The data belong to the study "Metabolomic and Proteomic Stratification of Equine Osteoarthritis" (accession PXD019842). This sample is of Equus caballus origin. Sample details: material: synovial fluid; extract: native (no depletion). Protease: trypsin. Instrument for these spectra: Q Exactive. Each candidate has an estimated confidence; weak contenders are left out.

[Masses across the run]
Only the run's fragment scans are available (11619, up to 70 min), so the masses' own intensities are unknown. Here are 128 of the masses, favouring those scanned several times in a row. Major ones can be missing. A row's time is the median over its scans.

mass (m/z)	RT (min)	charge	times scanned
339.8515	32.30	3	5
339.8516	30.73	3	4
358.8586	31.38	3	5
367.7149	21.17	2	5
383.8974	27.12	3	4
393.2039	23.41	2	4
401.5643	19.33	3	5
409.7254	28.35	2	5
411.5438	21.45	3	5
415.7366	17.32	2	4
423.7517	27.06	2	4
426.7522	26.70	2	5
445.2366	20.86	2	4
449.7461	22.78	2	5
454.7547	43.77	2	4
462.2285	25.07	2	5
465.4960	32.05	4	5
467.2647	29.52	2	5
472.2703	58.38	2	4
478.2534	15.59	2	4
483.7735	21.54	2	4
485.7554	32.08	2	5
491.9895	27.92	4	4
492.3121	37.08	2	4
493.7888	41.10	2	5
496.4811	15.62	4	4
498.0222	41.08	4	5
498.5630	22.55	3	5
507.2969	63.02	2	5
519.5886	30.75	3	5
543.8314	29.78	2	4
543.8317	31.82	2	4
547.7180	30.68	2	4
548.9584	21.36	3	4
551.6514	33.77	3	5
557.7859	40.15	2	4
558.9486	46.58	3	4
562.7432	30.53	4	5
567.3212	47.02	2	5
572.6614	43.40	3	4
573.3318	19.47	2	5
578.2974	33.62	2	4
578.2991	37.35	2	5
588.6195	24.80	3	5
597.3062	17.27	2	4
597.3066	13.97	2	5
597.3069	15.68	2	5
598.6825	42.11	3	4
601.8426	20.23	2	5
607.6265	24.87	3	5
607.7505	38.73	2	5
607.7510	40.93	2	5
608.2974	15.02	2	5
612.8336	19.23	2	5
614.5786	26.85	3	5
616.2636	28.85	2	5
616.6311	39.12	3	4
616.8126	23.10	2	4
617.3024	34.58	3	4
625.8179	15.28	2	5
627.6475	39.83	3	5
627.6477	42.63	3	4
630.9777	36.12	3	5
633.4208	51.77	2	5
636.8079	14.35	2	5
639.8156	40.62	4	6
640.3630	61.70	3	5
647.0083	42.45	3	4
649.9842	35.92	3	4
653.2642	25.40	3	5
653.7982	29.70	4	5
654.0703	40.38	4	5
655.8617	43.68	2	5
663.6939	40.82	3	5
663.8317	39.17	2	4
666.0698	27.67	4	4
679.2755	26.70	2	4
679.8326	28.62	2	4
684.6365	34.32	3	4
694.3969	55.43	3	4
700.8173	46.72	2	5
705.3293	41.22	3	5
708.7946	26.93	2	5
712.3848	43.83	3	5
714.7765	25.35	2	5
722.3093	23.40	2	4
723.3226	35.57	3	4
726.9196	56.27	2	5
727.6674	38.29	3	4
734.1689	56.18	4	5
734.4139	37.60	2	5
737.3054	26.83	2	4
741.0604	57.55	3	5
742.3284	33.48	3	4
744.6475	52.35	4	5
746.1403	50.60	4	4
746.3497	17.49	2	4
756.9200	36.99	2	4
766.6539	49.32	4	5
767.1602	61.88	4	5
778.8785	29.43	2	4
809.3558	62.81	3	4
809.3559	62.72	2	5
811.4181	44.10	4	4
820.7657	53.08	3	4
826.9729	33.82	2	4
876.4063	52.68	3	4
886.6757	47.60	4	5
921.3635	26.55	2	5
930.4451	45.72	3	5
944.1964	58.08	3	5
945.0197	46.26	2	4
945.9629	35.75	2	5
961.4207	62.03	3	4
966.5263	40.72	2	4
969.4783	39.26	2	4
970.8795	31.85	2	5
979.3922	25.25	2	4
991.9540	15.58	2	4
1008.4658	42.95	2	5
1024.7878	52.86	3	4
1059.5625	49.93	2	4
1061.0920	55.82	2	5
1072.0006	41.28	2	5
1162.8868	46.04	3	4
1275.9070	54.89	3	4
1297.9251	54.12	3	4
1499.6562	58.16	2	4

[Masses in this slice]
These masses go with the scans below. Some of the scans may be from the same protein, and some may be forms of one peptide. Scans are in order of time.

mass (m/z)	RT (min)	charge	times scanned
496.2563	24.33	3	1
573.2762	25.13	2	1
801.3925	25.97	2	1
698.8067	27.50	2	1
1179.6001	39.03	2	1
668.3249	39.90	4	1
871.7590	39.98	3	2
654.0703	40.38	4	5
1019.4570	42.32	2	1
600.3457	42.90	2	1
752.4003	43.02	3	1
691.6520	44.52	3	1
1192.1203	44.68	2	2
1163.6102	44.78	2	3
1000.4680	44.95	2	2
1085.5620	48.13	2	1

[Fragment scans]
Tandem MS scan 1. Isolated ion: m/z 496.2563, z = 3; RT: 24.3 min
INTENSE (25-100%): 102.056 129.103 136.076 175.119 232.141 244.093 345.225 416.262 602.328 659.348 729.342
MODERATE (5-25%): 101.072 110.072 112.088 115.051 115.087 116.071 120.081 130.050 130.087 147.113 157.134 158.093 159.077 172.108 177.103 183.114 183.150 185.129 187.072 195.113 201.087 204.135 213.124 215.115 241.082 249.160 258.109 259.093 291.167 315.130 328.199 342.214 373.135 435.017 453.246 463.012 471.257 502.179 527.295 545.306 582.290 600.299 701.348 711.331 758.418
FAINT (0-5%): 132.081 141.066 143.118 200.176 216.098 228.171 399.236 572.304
Likeliest peptide: KVNEEEVGGEALGR (99%)
Explained peaks: 659.348 (y7), 416.262 (y4), 102.056 (imm E), 232.141 (y2), 345.225 (y3), 729.342 (b6), 244.093 (int. NE), 175.119 (y1), 602.328 (y6), 115.051 (int. GG), 187.072 (int. GE), 215.115 (y2-NH3), 158.093 (y1-NH3), 600.299 (b5), 315.130 (int. GGEA), 545.306 (y5), 502.179 (int. NEEE), 373.135 (int. NEE), 159.077 (int. GE-CO), 701.348 (a6), 527.295 (y5-H2O), 259.093 (int. EE), 711.331 (b6-H2O), 258.109 (int. GEA), 328.199 (y3-NH3), 758.418 (y8), 201.087 (int. EA), 157.134 (int. AL-CO), 471.257 (b4), 582.290 (b5-H2O), 185.129 (int. AL), 342.214 (b3), 241.082 (int. EE-H2O), 453.246 (b4-H2O), 112.088 (imm R-NH3), 216.098 (int. NE-CO), 572.304 (a5), 228.171 (b2), 200.176 (a2), 399.236 (y4-NH3)

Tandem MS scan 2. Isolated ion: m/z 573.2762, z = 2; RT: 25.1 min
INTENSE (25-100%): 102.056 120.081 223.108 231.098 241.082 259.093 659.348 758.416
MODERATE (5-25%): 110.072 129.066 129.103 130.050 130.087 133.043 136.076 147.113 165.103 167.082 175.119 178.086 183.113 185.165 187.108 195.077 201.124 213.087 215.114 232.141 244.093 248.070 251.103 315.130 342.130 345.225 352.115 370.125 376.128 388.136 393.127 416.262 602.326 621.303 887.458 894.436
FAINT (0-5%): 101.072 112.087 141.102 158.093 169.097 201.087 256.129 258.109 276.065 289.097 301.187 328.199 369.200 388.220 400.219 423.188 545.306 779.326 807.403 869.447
Compared with scan 1, the neutral mass is about 341.21 Da lighter. The peaks in common include scan 1's y1, y2, y3, y4, y5, y6, y7 and y8. Shifted by that mass: that scan's b5 to 259.093 (b2 here), b6 to 388.136 (b3 here).
Likeliest peptide: EEEVGGEALGR (99%)
Explained peaks: 659.348 (y7), 102.056 (a1), 241.082 (b2-H2O), 231.098 (a2), 758.416 (y8), 259.093 (b2), 416.262 (y4), 602.326 (y6), 232.141 (y2), 175.119 (y1), 370.125 (b3-H2O), 887.458 (y9), 388.136 (b3), 315.130 (int. GGEA), 244.093 (int. GGE), 215.114 (y2-NH3), 345.225 (y3), 545.306 (y5), 328.199 (y3-NH3), 158.093 (y1-NH3), 201.087 (int. EA), 258.109 (int. GEA), 869.447 (y9-H2O), 112.087 (imm R-NH3)

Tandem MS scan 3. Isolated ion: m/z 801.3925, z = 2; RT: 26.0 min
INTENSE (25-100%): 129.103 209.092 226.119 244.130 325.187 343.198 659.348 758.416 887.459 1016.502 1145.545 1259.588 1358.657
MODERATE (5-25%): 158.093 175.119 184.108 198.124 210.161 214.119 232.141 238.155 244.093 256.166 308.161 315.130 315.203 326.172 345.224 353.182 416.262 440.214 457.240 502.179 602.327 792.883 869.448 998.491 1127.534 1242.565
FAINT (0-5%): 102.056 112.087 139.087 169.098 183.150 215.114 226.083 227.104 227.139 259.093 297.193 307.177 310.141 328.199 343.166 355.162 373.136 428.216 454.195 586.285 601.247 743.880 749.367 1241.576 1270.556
Against scan 1, this peptide measures about 115.02 Da heavier. Recurring here: that scan's y1, y2, y3, y4, y6, y7 and y8. Moved by the same mass: scan 1's b2 to 343.198 (b3 here), b3 to 457.240 (b4 here), b4 to 586.285 (b5 here).
Likeliest peptide: DKVNEEEVGGEALGR (99%)
Explained peaks: 1259.588 (y12), 226.119 (b2-H2O), 659.348 (y7), 244.130 (b2), 1016.502 (y10), 343.198 (b3), 758.416 (y8), 325.187 (b3-H2O), 1358.657 (y13), 887.459 (y9), 1145.545 (y11), 416.262 (y4), 175.119 (y1), 232.141 (y2), 1242.565 (y12-NH3), 244.093 (int. NE), 602.327 (y6), 315.203 (a3), 326.172 (b3-NH3), 214.119 (int. VN), 998.491 (y10-H2O), 1127.534 (y11-H2O), 457.240 (b4), 345.224 (y3), 158.093 (y1-NH3), 869.448 (y9-H2O), 440.214 (b4-NH3), 502.179 (int. NEEE), 792.883 (prec-NH3(2+)), 315.130 (int. GGEA), 227.104 (b2-NH3), 373.136 (int. NEE), 215.114 (y2-NH3), 328.199 (y3-NH3), 259.093 (int. EE), 112.087 (imm R-NH3), 586.285 (b5), 102.056 (imm E), 226.083 (int. NE-H2O), 743.880 (y14(2+)), 1241.576 (y12-H2O)

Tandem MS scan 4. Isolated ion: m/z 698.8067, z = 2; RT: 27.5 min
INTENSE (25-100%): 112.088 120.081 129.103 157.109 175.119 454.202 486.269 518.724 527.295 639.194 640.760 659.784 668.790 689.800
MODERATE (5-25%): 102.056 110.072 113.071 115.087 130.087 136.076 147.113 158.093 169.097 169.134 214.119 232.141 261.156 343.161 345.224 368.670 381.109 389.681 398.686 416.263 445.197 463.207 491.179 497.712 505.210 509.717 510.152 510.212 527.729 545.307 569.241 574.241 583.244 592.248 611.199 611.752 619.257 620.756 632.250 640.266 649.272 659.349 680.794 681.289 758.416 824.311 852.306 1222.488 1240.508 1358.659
Relative to scan 1, this peptide measures about 90.15 Da lighter. Recurring here: that scan's y1, y2, y3, y4, y5, y7 and y8. Moved by the same mass: that scan's b4 to 381.109 (b3 here), b5 to 510.152 (b4 here), b6 to 639.194 (b5 here).
Likeliest peptide: VNEEEVGGEALGR, carrying a calcium ion in place of two protons (+37.947 Da) at an undetermined site (90%)
Explained peaks: 689.800 (prec-H2O(2+)), 175.119 (y1), 527.295 (y5-H2O), 112.088 (imm R-NH3), 639.194 (b5), 157.109 (y1-H2O), 640.760 (y12-NH3(2+)), 416.263 (y4), 583.244 (y11-H2O(2+)), 510.152 (b4), 232.141 (y2), 158.093 (y1-NH3), 214.119 (b2), 758.416 (y8), 659.349 (y7), 102.056 (imm E), 852.306 (b8), 649.272 (y12(2+)), 640.266 (y12-H2O(2+)), 345.224 (y3), 592.248 (y11(2+)), 611.199 (a5), 381.109 (b3), 1222.488 (b12), 343.161 (int. EVGG), 545.307 (y5), 824.311 (a8)

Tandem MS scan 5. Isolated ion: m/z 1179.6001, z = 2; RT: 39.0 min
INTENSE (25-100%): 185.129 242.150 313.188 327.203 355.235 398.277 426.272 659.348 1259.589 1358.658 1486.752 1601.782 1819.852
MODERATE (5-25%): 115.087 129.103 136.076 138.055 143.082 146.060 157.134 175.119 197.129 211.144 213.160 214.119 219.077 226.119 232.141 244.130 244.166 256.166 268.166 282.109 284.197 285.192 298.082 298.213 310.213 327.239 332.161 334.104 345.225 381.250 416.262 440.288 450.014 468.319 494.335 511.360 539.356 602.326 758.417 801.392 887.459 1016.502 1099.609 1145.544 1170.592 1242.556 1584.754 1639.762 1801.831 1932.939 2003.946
Compared with scan 3, the neutral mass is about 756.42 Da heavier. The peaks in common include scan 3's y6, y7, y8, y9, y10, y11, y12 and y13. Moved by the same mass: scan 3's b3 to 1099.609 (b10 here).
Likeliest peptide: AAVLALW(+31.99)DKVNEEEVGGEALGR (90%)
Explained peaks: 242.150 (b3), 426.272 (b5), 355.235 (b4), 1601.782 (y15), 1259.589 (y12), 1358.658 (y13), 1486.752 (y14), 659.348 (y7), 398.277 (a5), 185.129 (int. LA), 1819.852 (y16), 758.417 (y8), 1016.502 (y10), 284.197 (int. AVL), 416.262 (y4), 175.119 (y1), 232.141 (y2), 143.082 (b2), 1145.544 (y11), 887.459 (y9), 539.356 (b6), 327.239 (a4), 157.134 (int. LA-CO), 214.119 (int. VN), 1932.939 (y17), 213.160 (int. VL), 345.225 (y3), 332.161 (int. LW(+31.99)), 244.130 (int. DK), 1170.592 (prec-H2O(2+)), 1584.754 (y15-NH3), 801.392 (y15(2+)), 1801.831 (y16-H2O), 511.360 (a6), 1242.556 (y12-NH3), 602.326 (y6), 298.213 (int. LAL), 1099.609 (b10), 334.104 (int. W(+31.99)D), 115.087 (a2)

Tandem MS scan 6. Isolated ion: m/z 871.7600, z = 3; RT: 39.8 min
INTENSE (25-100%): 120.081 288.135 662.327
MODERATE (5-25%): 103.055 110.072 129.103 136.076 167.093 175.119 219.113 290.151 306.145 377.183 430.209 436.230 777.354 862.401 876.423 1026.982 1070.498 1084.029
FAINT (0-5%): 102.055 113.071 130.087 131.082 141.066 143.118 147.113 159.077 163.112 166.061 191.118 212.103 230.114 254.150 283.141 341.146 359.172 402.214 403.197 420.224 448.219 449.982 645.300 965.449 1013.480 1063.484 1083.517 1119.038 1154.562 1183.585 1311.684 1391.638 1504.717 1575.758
Likeliest peptide: GTFAQLSELHC(+57.02)DKLHVDPENFR (90%)
Explained peaks: 662.327 (y5), 120.081 (imm F), 288.135 (b3-H2O), 110.072 (imm H), 219.113 (int. FA), 175.119 (y1), 306.145 (b3), 777.354 (y6), 377.183 (b4), 436.230 (y3), 876.423 (y7), 131.082 (a2), 1154.562 (y19(2+)), 191.118 (int. FA-CO), 1013.480 (y8), 645.300 (y5-NH3), 1119.038 (y18(2+)), 448.219 (int. TFAQ), 359.172 (b4-H2O), 159.077 (b2), 141.066 (b2-H2O), 283.141 (y4(2+)), 102.055 (imm E), 341.146 (int. PEN)

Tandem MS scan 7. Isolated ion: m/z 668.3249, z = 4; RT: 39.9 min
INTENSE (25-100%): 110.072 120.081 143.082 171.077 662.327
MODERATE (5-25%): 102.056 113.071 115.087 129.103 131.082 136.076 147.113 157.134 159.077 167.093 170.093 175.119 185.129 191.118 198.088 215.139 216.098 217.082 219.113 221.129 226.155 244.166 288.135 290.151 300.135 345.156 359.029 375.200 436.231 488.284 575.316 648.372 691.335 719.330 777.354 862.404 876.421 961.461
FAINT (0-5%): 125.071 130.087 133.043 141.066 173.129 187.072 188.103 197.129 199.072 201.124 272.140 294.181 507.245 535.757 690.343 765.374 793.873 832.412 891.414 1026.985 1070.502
Compared with scan 6, this peptide measures about 57.01 Da heavier. Recurring here: that scan's b2, y1, y3, y5, y6 and y7. Shifted by that mass: scan 6's y8 to 1070.502.
Likeliest peptide: GTFAQLSELHC(+57.02)DKLH(+57.02)VDPENFR (65%)
Explained peaks: 120.081 (imm F), 662.327 (y5), 110.072 (imm H), 175.119 (y1), 219.113 (int. FA), 191.118 (int. FA-CO), 102.056 (imm E), 777.354 (y6), 876.421 (y7), 217.082 (int. SE), 288.135 (b3-H2O), 436.231 (y3), 131.082 (a2), 862.404 (y13(2+)), 159.077 (b2), 1026.985 (y16(2+)), 201.124 (int. LS), 141.066 (b2-H2O), 133.043 (imm C(cam)), 1070.502 (y8), 535.757 (y8(2+)), 765.374 (y18(3+)), 793.873 (y12(2+)), 173.129 (int. LS-CO), 199.072 (int. SE-H2O)

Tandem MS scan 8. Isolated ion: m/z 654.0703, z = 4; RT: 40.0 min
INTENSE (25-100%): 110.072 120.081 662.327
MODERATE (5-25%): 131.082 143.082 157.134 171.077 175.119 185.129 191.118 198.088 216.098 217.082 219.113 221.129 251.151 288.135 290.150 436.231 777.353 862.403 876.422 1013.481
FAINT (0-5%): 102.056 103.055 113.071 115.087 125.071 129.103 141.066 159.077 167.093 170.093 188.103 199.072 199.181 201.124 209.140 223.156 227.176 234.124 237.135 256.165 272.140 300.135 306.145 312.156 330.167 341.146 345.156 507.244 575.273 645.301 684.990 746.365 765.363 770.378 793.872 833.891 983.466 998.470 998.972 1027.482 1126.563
The same neutral mass as scan 6, in a different charge state and at about the same time. Shared peaks include that scan's b2, b3, y1, y3, y5, y6, y7 and y8.
Likeliest peptide: GTFAQLSELHC(+57.02)DKLHVDPENFR (99%)
Explained peaks: 120.081 (imm F), 662.327 (y5), 110.072 (imm H), 219.113 (int. FA), 191.118 (int. FA-CO), 777.353 (y6), 876.422 (y7), 288.135 (b3-H2O), 175.119 (y1), 1013.481 (y8), 131.082 (a2), 251.151 (int. LH), 436.231 (y3), 217.082 (int. SE), 507.244 (y8(2+)), 159.077 (b2), 998.972 (y16(2+) M+1), 645.301 (y5-NH3), 341.146 (int. PEN), 765.363 (y12(2+)), 209.140 (int. HV-CO), 833.891 (y13(2+)), 1126.563 (y9), 141.066 (b2-H2O), 746.365 (y18(3+)), 998.470 (y16(2+)), 201.124 (int. LS), 330.167 (int. LSE), 312.156 (int. VDP), 102.056 (imm E), 306.145 (b3), 199.072 (int. SE-H2O), 223.156 (int. LH-CO), 237.135 (int. HV)

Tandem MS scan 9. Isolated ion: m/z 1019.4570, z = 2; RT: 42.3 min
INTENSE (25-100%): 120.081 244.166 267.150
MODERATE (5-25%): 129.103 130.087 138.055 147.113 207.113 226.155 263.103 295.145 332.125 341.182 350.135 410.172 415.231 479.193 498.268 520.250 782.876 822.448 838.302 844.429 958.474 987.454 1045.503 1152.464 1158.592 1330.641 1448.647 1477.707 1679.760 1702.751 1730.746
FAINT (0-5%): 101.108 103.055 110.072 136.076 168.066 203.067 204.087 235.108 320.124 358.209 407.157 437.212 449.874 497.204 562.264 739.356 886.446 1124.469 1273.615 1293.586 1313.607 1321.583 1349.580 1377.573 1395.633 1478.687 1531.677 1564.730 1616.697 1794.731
Likeliest peptide: FFDSFGDLSNPGAVM(+15.99)GNPK, carrying a sodium ion in place of a proton (+21.982 Da) at an undetermined site (85%)
Explained peaks: 120.081 (imm F), 244.166 (y2), 267.150 (a2), 129.103 (y1-H2O), 147.113 (y1), 226.155 (y2-H2O), 410.172 (b3), 1330.641 (y14-CH4SO), 295.145 (b2), 987.454 (prec-CH4SO(2+)), 1730.746 (b17-CH4SO), 838.302 (b7), 130.087 (y1-NH3), 1152.464 (b10), 350.135 (int. FDS), 498.268 (y5-CH4SO), 332.125 (int. FDS-H2O), 822.448 (y9-CH4SO), 1477.707 (y15-CH4SO), 341.182 (y3-NH3), 479.193 (b4-H2O), 1679.760 (y17-CH4SO), 415.231 (y4), 207.113 (int. SF-CO), 263.103 (int. FD), 562.264 (y5), 497.204 (b4), 1564.730 (y16-CH4SO), 407.157 (int. DSFG), 203.067 (int. DS), 1273.615 (y13-CH4SO), 1349.580 (a13), 1377.573 (b13), 358.209 (y3), 886.446 (y9), 1616.697 (b16-CH4SO), 235.108 (int. SF), 1794.731 (b17), 1124.469 (a10), 101.108 (imm K)

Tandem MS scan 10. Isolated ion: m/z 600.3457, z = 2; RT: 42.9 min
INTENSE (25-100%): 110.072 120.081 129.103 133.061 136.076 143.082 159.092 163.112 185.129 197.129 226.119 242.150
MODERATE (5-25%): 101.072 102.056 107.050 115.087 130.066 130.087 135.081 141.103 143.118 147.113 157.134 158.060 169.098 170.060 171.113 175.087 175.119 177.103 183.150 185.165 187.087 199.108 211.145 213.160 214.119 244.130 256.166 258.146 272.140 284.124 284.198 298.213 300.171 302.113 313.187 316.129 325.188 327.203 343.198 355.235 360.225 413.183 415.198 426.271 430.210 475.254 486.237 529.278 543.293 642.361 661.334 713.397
Relative to scan 5, this peptide measures about 1158.51 Da lighter. Shared peaks include scan 5's b2, b3, b4 and b5. Shifted by that mass: scan 5's y16 to 661.334 (y5 here).
Likeliest peptide: AAVLALWDKVN (99%)
Explained peaks: 242.150 (b3), 159.092 (imm W), 143.082 (b2), 133.061 (y1), 115.087 (a2), 360.225 (y3), 529.278 (int. WDKV), 430.210 (int. WDK), 355.235 (b4), 661.334 (y5), 284.198 (int. AVL), 475.254 (y4), 343.198 (y3-NH3), 486.237 (int. ALWD), 426.271 (b5), 415.198 (int. LWD), 298.213 (int. LAL), 214.119 (y2-H2O), 543.293 (int. LWDK)

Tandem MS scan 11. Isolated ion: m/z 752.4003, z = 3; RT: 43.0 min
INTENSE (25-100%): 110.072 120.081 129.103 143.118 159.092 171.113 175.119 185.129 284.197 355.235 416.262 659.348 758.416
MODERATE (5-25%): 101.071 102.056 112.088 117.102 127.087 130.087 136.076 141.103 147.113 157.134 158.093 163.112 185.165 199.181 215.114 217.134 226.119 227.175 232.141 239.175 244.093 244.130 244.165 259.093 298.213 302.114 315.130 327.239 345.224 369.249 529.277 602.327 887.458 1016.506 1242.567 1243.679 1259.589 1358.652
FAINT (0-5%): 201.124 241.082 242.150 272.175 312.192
Compared with scan 3, this peptide measures about 653.41 Da heavier. Recurring here: that scan's y4, y6, y7, y8, y9, y10, y12 and y13.
Likeliest peptide: AVLALWDKVNEEEVGGEALGR (90%)
Explained peaks: 659.348 (y7), 143.118 (a2), 171.113 (b2), 284.197 (b3), 758.416 (y8), 175.119 (y1), 159.092 (imm W), 185.129 (int. LA), 416.262 (y4), 355.235 (b4), 102.056 (imm E), 1259.589 (y12), 887.458 (y9), 602.327 (y6), 232.141 (y2), 1016.506 (y10), 157.134 (int. LA-CO), 244.130 (int. DK), 1358.652 (y13), 244.093 (int. NE), 345.224 (y3), 158.093 (y1-NH3), 298.213 (int. LAL), 1242.567 (y12-NH3), 215.114 (y2-NH3), 327.239 (a4), 302.114 (int. WD), 529.277 (int. WDKV), 259.093 (int. EE), 315.130 (int. GGEA), 112.088 (imm R-NH3), 241.082 (int. EE-H2O), 242.150 (int. ALG)

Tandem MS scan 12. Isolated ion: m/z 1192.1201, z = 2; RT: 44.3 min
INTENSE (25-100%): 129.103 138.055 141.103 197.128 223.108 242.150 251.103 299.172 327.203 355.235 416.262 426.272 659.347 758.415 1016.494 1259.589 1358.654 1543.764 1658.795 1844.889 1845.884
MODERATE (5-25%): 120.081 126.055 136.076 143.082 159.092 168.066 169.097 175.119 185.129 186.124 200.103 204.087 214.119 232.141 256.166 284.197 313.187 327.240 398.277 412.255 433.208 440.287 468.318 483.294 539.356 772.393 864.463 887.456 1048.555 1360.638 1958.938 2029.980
Compared with scan 5, this peptide measures about 25.04 Da heavier. The peaks in common include scan 5's y2, y4, y7, y8, y9, y10, y12 and y13. Moved by the same mass: that scan's y16 to 1844.889.
Likeliest peptide: AAVLALWDK(+57.02)VNEEEVGGEALGR (90%)
Explained peaks: 242.150 (b3), 426.272 (b5), 355.235 (b4), 1259.589 (y12), 1845.884 (y16 M+1), 1658.795 (y15), 1358.654 (y13), 659.347 (y7), 1844.889 (y16), 1543.764 (y14), 758.415 (y8), 1016.494 (y10), 416.262 (y4), 185.129 (int. LA), 539.356 (b6), 175.119 (y1), 284.197 (int. AVL), 398.277 (a5), 887.456 (y9), 143.082 (b2), 159.092 (imm W), 327.240 (a4), 232.141 (y2), 186.124 (int. VN-CO), 772.393 (y14(2+)), 214.119 (int. VN)

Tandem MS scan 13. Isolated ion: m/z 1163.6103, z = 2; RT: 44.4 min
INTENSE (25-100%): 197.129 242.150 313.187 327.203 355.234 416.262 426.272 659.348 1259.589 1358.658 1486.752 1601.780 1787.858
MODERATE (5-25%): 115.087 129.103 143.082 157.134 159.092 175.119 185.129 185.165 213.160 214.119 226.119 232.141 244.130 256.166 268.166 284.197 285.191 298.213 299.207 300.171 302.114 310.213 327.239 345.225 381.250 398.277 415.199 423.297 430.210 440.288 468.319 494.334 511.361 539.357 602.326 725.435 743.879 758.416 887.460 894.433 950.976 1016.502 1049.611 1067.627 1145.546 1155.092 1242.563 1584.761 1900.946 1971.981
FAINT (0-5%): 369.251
Against scan 12, the neutral mass is about 57.02 Da lighter. The peaks in common include scan 12's y2, y4, y7, y8, y9, y10, y12 and y13. Moved by the same mass, divided by the ion's charge: that scan's y14 to 1486.752, y14(2+) to 743.879, y15 to 1601.780, y16 to 1787.858.
Likeliest peptide: AAVLALWDKVNEEEVGGEALGR (99%)
Explained peaks: 242.150 (b3), 426.272 (b5), 355.234 (b4), 1259.589 (y12), 1358.658 (y13), 1601.780 (y15), 1486.752 (y14), 1787.858 (y16), 659.348 (y7), 416.262 (y4), 539.357 (b6), 398.277 (a5), 758.416 (y8), 1016.502 (y10), 887.460 (y9), 143.082 (b2), 284.197 (int. AVL), 185.129 (int. LA), 159.092 (imm W), 175.119 (y1), 1900.946 (y17), 327.239 (a4), 1145.546 (y11), 1971.981 (y18), 232.141 (y2), 213.160 (int. VL), 244.130 (int. DK), 1242.563 (y12-NH3), 511.361 (a6), 725.435 (b7), 214.119 (int. VN), 345.225 (y3), 602.326 (y6), 1067.627 (b10), 302.114 (int. WD), 415.199 (int. LWD), 115.087 (a2), 298.213 (int. LAL), 743.879 (y14(2+)), 1584.761 (y15-NH3), 157.134 (int. LA-CO), 430.210 (int. WDK), 185.165 (int. VL-CO), 300.171 (int. LW), 950.976 (y17(2+)), 894.433 (y16(2+)), 1049.611 (b10-H2O), 1155.092 (prec-NH3(2+))

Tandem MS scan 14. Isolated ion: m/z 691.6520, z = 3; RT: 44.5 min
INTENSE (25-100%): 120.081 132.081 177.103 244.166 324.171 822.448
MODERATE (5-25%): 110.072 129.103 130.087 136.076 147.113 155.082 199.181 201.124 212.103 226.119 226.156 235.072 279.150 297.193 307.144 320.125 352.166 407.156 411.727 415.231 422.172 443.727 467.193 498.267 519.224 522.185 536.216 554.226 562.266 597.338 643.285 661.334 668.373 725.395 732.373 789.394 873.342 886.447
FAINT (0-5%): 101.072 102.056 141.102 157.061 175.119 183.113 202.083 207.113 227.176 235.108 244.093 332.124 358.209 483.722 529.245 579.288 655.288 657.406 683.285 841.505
Compared with scan 9, this peptide measures about 35.03 Da heavier. Shared peaks include scan 9's y1, y2, y3, y4, y5 and y9. Shifted by that mass: scan 9's b7 to 873.342.
Likeliest peptide: (+57.02)-FFDSFGDLSNPGAVM(+15.99)GNPK (75%)
Explained peaks: 177.103 (a1), 120.081 (imm F), 324.171 (a2), 244.166 (y2), 822.448 (y9-CH4SO), 886.447 (y9), 443.727 (y9(2+)), 129.103 (y1-H2O), 467.193 (b3), 352.166 (b2), 536.216 (b4-H2O), 554.226 (b4), 226.119 (int. PGA), 562.266 (y5), 147.113 (y1), 725.395 (y8-CH4SO), 155.082 (int. PG), 873.342 (b7), 226.156 (y2-H2O), 498.267 (y5-CH4SO), 789.394 (y8), 320.125 (int. FGD), 415.231 (y4), 597.338 (y6-CH4SO), 661.334 (y6), 201.124 (int. LS), 212.103 (int. NP), 130.087 (y1-NH3), 668.373 (y7-CH4SO), 411.727 (y9-CH4SO(2+)), 732.373 (y7), 407.156 (int. DSFG), 202.083 (int. SN), 235.108 (int. SF), 183.113 (int. LS-H2O), 683.285 (b5-H2O), 207.113 (int. SF-CO), 529.245 (int. PGAVM(+15.99)G), 358.209 (y3)

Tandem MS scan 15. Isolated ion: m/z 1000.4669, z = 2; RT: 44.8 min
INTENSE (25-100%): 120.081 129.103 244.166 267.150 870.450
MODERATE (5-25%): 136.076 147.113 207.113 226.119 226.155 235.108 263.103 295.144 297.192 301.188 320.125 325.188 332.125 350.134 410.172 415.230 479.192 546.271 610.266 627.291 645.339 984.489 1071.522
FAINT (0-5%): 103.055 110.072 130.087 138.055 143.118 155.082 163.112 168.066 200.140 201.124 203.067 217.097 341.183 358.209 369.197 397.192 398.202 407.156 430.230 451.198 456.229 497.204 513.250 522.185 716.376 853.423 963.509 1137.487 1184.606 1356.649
Compared with scan 9, this peptide measures about 37.98 Da lighter. The peaks in common include that scan's b2, b3, b4, y1, y2, y3 and y4.
Likeliest peptide: FFDSFGDLSNPGAVMGNPK (99%)
Explained peaks: 120.081 (imm F), 870.450 (y9), 267.150 (a2), 129.103 (y1-H2O), 244.166 (y2), 546.271 (y5), 295.144 (b2), 332.125 (int. FDS-H2O), 415.230 (y4), 410.172 (b3), 1071.522 (y11), 226.155 (y2-H2O), 325.188 (int. PGAV), 207.113 (int. SF-CO), 226.119 (int. PGA), 479.192 (b4-H2O), 147.113 (y1), 263.103 (int. FD), 350.134 (int. FDS), 235.108 (int. SF), 320.125 (int. FGD), 984.489 (y10), 645.339 (y6), 1356.649 (y14), 358.209 (y3), 1184.606 (y12), 341.183 (y3-NH3), 203.067 (int. DS), 407.156 (int. DSFG), 853.423 (y9-NH3), 716.376 (y7), 398.202 (y4-NH3), 497.204 (b4), 201.124 (int. LS), 456.229 (int. PGAVM), 130.087 (y1-NH3), 217.097 (int. SF-H2O), 155.082 (int. PG), 513.250 (int. PGAVMG)

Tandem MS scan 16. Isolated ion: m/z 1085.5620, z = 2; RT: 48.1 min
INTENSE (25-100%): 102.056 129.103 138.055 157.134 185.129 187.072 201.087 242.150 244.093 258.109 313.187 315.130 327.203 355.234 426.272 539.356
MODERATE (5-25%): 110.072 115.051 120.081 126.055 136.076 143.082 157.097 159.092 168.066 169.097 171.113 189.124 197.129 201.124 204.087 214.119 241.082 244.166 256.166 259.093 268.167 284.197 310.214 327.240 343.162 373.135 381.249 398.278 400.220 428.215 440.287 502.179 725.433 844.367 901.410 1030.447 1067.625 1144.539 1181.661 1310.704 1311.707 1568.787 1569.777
Against scan 13, this peptide measures about 156.10 Da lighter. Shared peaks include that scan's b2, b3, b4, b5, b6, b7 and b10. Moved by the same mass: that scan's y3 to 189.124 (y2 here).
Likeliest peptide: AAVLALWDKVNEEEVGGEALG (99%)
Explained peaks: 242.150 (b3), 426.272 (b5), 244.093 (int. GGE), 315.130 (int. GGEA), 355.234 (b4), 539.356 (b6), 102.056 (imm E), 258.109 (int. GEA), 1067.625 (b10), 398.278 (a5), 143.082 (b2), 284.197 (int. AVL), 327.240 (a4), 428.215 (y5-H2O), 1181.661 (b11), 343.162 (int. VNE), 214.119 (int. VGG), 189.124 (y2), 1311.707 (b12 M+1), 725.433 (b7), 159.092 (imm W), 502.179 (int. NEEE), 1310.704 (b12), 1569.777 (b14 M+1), 171.113 (y2-H2O), 373.135 (int. NEE), 1568.787 (b14)

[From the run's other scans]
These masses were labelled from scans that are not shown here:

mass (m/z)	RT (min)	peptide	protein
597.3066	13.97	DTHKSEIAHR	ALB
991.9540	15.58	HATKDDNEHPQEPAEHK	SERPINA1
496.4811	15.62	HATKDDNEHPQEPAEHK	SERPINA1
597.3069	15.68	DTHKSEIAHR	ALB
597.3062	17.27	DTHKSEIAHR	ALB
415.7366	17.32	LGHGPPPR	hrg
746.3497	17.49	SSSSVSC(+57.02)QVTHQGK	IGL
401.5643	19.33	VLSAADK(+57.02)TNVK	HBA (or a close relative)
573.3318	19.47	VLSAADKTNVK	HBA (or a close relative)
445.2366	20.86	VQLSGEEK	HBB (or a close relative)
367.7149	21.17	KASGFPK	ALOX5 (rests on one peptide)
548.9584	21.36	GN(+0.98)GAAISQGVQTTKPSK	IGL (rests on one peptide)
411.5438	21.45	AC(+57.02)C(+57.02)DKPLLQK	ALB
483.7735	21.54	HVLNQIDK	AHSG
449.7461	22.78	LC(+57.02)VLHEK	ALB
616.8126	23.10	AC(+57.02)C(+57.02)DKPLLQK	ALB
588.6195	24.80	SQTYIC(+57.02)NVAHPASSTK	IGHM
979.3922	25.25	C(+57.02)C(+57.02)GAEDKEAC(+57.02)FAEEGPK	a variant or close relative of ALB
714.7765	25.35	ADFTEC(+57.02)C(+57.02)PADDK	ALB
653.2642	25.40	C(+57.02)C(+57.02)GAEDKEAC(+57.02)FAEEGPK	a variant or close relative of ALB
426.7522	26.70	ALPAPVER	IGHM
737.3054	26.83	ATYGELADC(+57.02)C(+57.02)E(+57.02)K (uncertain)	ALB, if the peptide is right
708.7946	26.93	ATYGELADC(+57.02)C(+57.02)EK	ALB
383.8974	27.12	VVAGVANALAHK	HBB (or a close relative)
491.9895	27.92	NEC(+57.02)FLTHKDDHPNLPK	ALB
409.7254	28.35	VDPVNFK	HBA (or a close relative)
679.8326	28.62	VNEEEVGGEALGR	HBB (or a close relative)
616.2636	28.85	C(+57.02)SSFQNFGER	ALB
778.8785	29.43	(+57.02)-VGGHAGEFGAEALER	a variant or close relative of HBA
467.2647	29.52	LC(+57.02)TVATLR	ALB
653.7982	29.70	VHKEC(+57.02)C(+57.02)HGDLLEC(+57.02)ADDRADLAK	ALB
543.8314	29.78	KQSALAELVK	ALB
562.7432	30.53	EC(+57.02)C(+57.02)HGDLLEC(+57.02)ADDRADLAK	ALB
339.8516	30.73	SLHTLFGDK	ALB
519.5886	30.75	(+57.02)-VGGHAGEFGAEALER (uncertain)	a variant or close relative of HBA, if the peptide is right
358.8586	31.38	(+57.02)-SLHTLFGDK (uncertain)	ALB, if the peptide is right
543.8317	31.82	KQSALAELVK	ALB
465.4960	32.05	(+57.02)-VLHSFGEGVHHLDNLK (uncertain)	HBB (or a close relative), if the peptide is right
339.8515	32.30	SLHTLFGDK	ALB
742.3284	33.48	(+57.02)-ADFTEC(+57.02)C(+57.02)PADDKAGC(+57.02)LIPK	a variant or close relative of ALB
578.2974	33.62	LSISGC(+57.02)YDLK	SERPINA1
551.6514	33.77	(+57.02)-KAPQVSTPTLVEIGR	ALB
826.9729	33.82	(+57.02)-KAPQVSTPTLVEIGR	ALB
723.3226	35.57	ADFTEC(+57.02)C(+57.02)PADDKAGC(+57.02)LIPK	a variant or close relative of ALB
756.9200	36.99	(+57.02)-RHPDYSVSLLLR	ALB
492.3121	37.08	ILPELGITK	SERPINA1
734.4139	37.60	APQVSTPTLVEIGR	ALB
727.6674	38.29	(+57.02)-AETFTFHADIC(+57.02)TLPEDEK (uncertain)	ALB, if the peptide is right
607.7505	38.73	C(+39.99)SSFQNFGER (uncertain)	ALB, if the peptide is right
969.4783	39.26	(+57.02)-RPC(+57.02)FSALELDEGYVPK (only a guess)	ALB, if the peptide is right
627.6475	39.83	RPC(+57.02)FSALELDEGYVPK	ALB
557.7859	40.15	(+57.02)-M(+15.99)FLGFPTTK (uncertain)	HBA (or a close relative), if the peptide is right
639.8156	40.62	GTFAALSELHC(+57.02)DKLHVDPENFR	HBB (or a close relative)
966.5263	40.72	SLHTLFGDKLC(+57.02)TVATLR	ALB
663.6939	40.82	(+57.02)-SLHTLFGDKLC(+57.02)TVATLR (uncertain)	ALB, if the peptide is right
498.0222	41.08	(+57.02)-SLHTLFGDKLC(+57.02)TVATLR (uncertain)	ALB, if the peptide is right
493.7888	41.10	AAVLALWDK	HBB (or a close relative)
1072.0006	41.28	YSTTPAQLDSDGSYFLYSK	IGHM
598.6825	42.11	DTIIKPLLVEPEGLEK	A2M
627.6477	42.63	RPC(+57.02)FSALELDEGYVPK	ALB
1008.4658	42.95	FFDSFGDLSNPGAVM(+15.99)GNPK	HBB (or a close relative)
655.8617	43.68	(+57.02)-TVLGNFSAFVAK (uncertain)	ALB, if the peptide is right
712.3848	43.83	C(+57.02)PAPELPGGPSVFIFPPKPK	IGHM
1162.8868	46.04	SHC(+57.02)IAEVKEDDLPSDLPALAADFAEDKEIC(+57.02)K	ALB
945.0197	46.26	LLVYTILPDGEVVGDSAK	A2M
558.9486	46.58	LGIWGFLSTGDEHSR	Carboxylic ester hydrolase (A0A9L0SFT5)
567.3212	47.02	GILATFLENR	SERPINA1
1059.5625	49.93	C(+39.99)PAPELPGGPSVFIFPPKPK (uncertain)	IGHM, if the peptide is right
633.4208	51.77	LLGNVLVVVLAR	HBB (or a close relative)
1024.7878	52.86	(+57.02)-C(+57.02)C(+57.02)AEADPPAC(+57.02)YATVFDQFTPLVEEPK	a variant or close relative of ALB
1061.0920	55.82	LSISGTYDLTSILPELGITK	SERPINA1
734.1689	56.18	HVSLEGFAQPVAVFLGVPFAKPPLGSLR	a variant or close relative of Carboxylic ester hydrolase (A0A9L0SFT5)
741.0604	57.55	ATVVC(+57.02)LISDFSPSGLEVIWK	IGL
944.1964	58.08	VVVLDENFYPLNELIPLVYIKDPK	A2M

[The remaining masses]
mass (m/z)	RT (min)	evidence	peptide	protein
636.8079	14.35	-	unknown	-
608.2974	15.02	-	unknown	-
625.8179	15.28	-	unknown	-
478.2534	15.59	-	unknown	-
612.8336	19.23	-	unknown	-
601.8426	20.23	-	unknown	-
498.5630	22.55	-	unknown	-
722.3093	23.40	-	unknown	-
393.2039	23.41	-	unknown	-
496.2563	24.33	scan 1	KVNEEEVGGEALGR	HBB (or a close relative)
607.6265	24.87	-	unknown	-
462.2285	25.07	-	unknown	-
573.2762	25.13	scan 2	EEEVGGEALGR	HBB (or a close relative)
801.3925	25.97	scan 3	DKVNEEEVGGEALGR	HBB (or a close relative)
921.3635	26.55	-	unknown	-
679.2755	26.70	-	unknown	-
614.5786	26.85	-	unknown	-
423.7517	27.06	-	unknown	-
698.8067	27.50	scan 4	VNEEEVGGEALGR + a calcium ion in place of two protons (+37.947 Da) (site open)	HBB (or a close relative)
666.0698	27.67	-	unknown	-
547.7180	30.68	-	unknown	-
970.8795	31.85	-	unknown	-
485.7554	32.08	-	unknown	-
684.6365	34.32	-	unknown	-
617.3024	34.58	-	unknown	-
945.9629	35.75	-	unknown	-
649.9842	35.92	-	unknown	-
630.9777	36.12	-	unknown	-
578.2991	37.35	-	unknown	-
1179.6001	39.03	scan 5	AAVLALW(+31.99)DKVNEEEVGGEALGR	HBB (or a close relative)
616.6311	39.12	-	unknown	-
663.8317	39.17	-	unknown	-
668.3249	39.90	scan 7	GTFAQLSELHC(+57.02)DKLH(+57.02)VDPENFR (uncertain)	a variant or close relative of HBB, if the peptide is right
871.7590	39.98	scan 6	GTFAQLSELHC(+57.02)DKLHVDPENFR	a variant or close relative of HBB
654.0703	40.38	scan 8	GTFAQLSELHC(+57.02)DKLHVDPENFR	a variant or close relative of HBB
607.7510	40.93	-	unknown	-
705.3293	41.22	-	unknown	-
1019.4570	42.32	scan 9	FFDSFGDLSNPGAVM(+15.99)GNPK with a sodium ion in place of a proton (+21.982 Da); the site is not settled	HBB (or a close relative)
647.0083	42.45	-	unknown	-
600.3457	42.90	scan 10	AAVLALWDKVN	HBB (or a close relative)
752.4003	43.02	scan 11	AVLALWDKVNEEEVGGEALGR	HBB (or a close relative)
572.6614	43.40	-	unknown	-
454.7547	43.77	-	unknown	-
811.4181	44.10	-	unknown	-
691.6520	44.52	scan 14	(+57.02)-FFDSFGDLSNPGAVM(+15.99)GNPK (uncertain)	HBB (or a close relative), if the peptide is right
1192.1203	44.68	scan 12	AAVLALWDK(+57.02)VNEEEVGGEALGR	HBB (or a close relative)
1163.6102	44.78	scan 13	AAVLALWDKVNEEEVGGEALGR	HBB (or a close relative)
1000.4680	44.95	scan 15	FFDSFGDLSNPGAVMGNPK	HBB (or a close relative)
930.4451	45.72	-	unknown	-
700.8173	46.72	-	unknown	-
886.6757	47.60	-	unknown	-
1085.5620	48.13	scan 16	AAVLALWDKVNEEEVGGEALG	HBB (or a close relative)
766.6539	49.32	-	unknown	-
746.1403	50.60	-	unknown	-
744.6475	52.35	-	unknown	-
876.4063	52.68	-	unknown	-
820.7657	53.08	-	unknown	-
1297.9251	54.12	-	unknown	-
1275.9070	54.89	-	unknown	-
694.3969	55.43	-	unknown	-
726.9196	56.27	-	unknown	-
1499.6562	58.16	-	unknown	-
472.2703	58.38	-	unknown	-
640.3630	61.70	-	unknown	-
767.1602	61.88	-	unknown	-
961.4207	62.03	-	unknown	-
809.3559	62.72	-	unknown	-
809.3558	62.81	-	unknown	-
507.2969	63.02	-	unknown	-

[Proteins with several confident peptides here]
- Scans 1, 2, 3, 4, 5, 6, 8, 9, 10, 11, 12, 13, 15 and 16: 10 peptides of Hemoglobin subunit beta (HBB, P02062) or of its close relatives. Scans 7 and 14 may belong here too.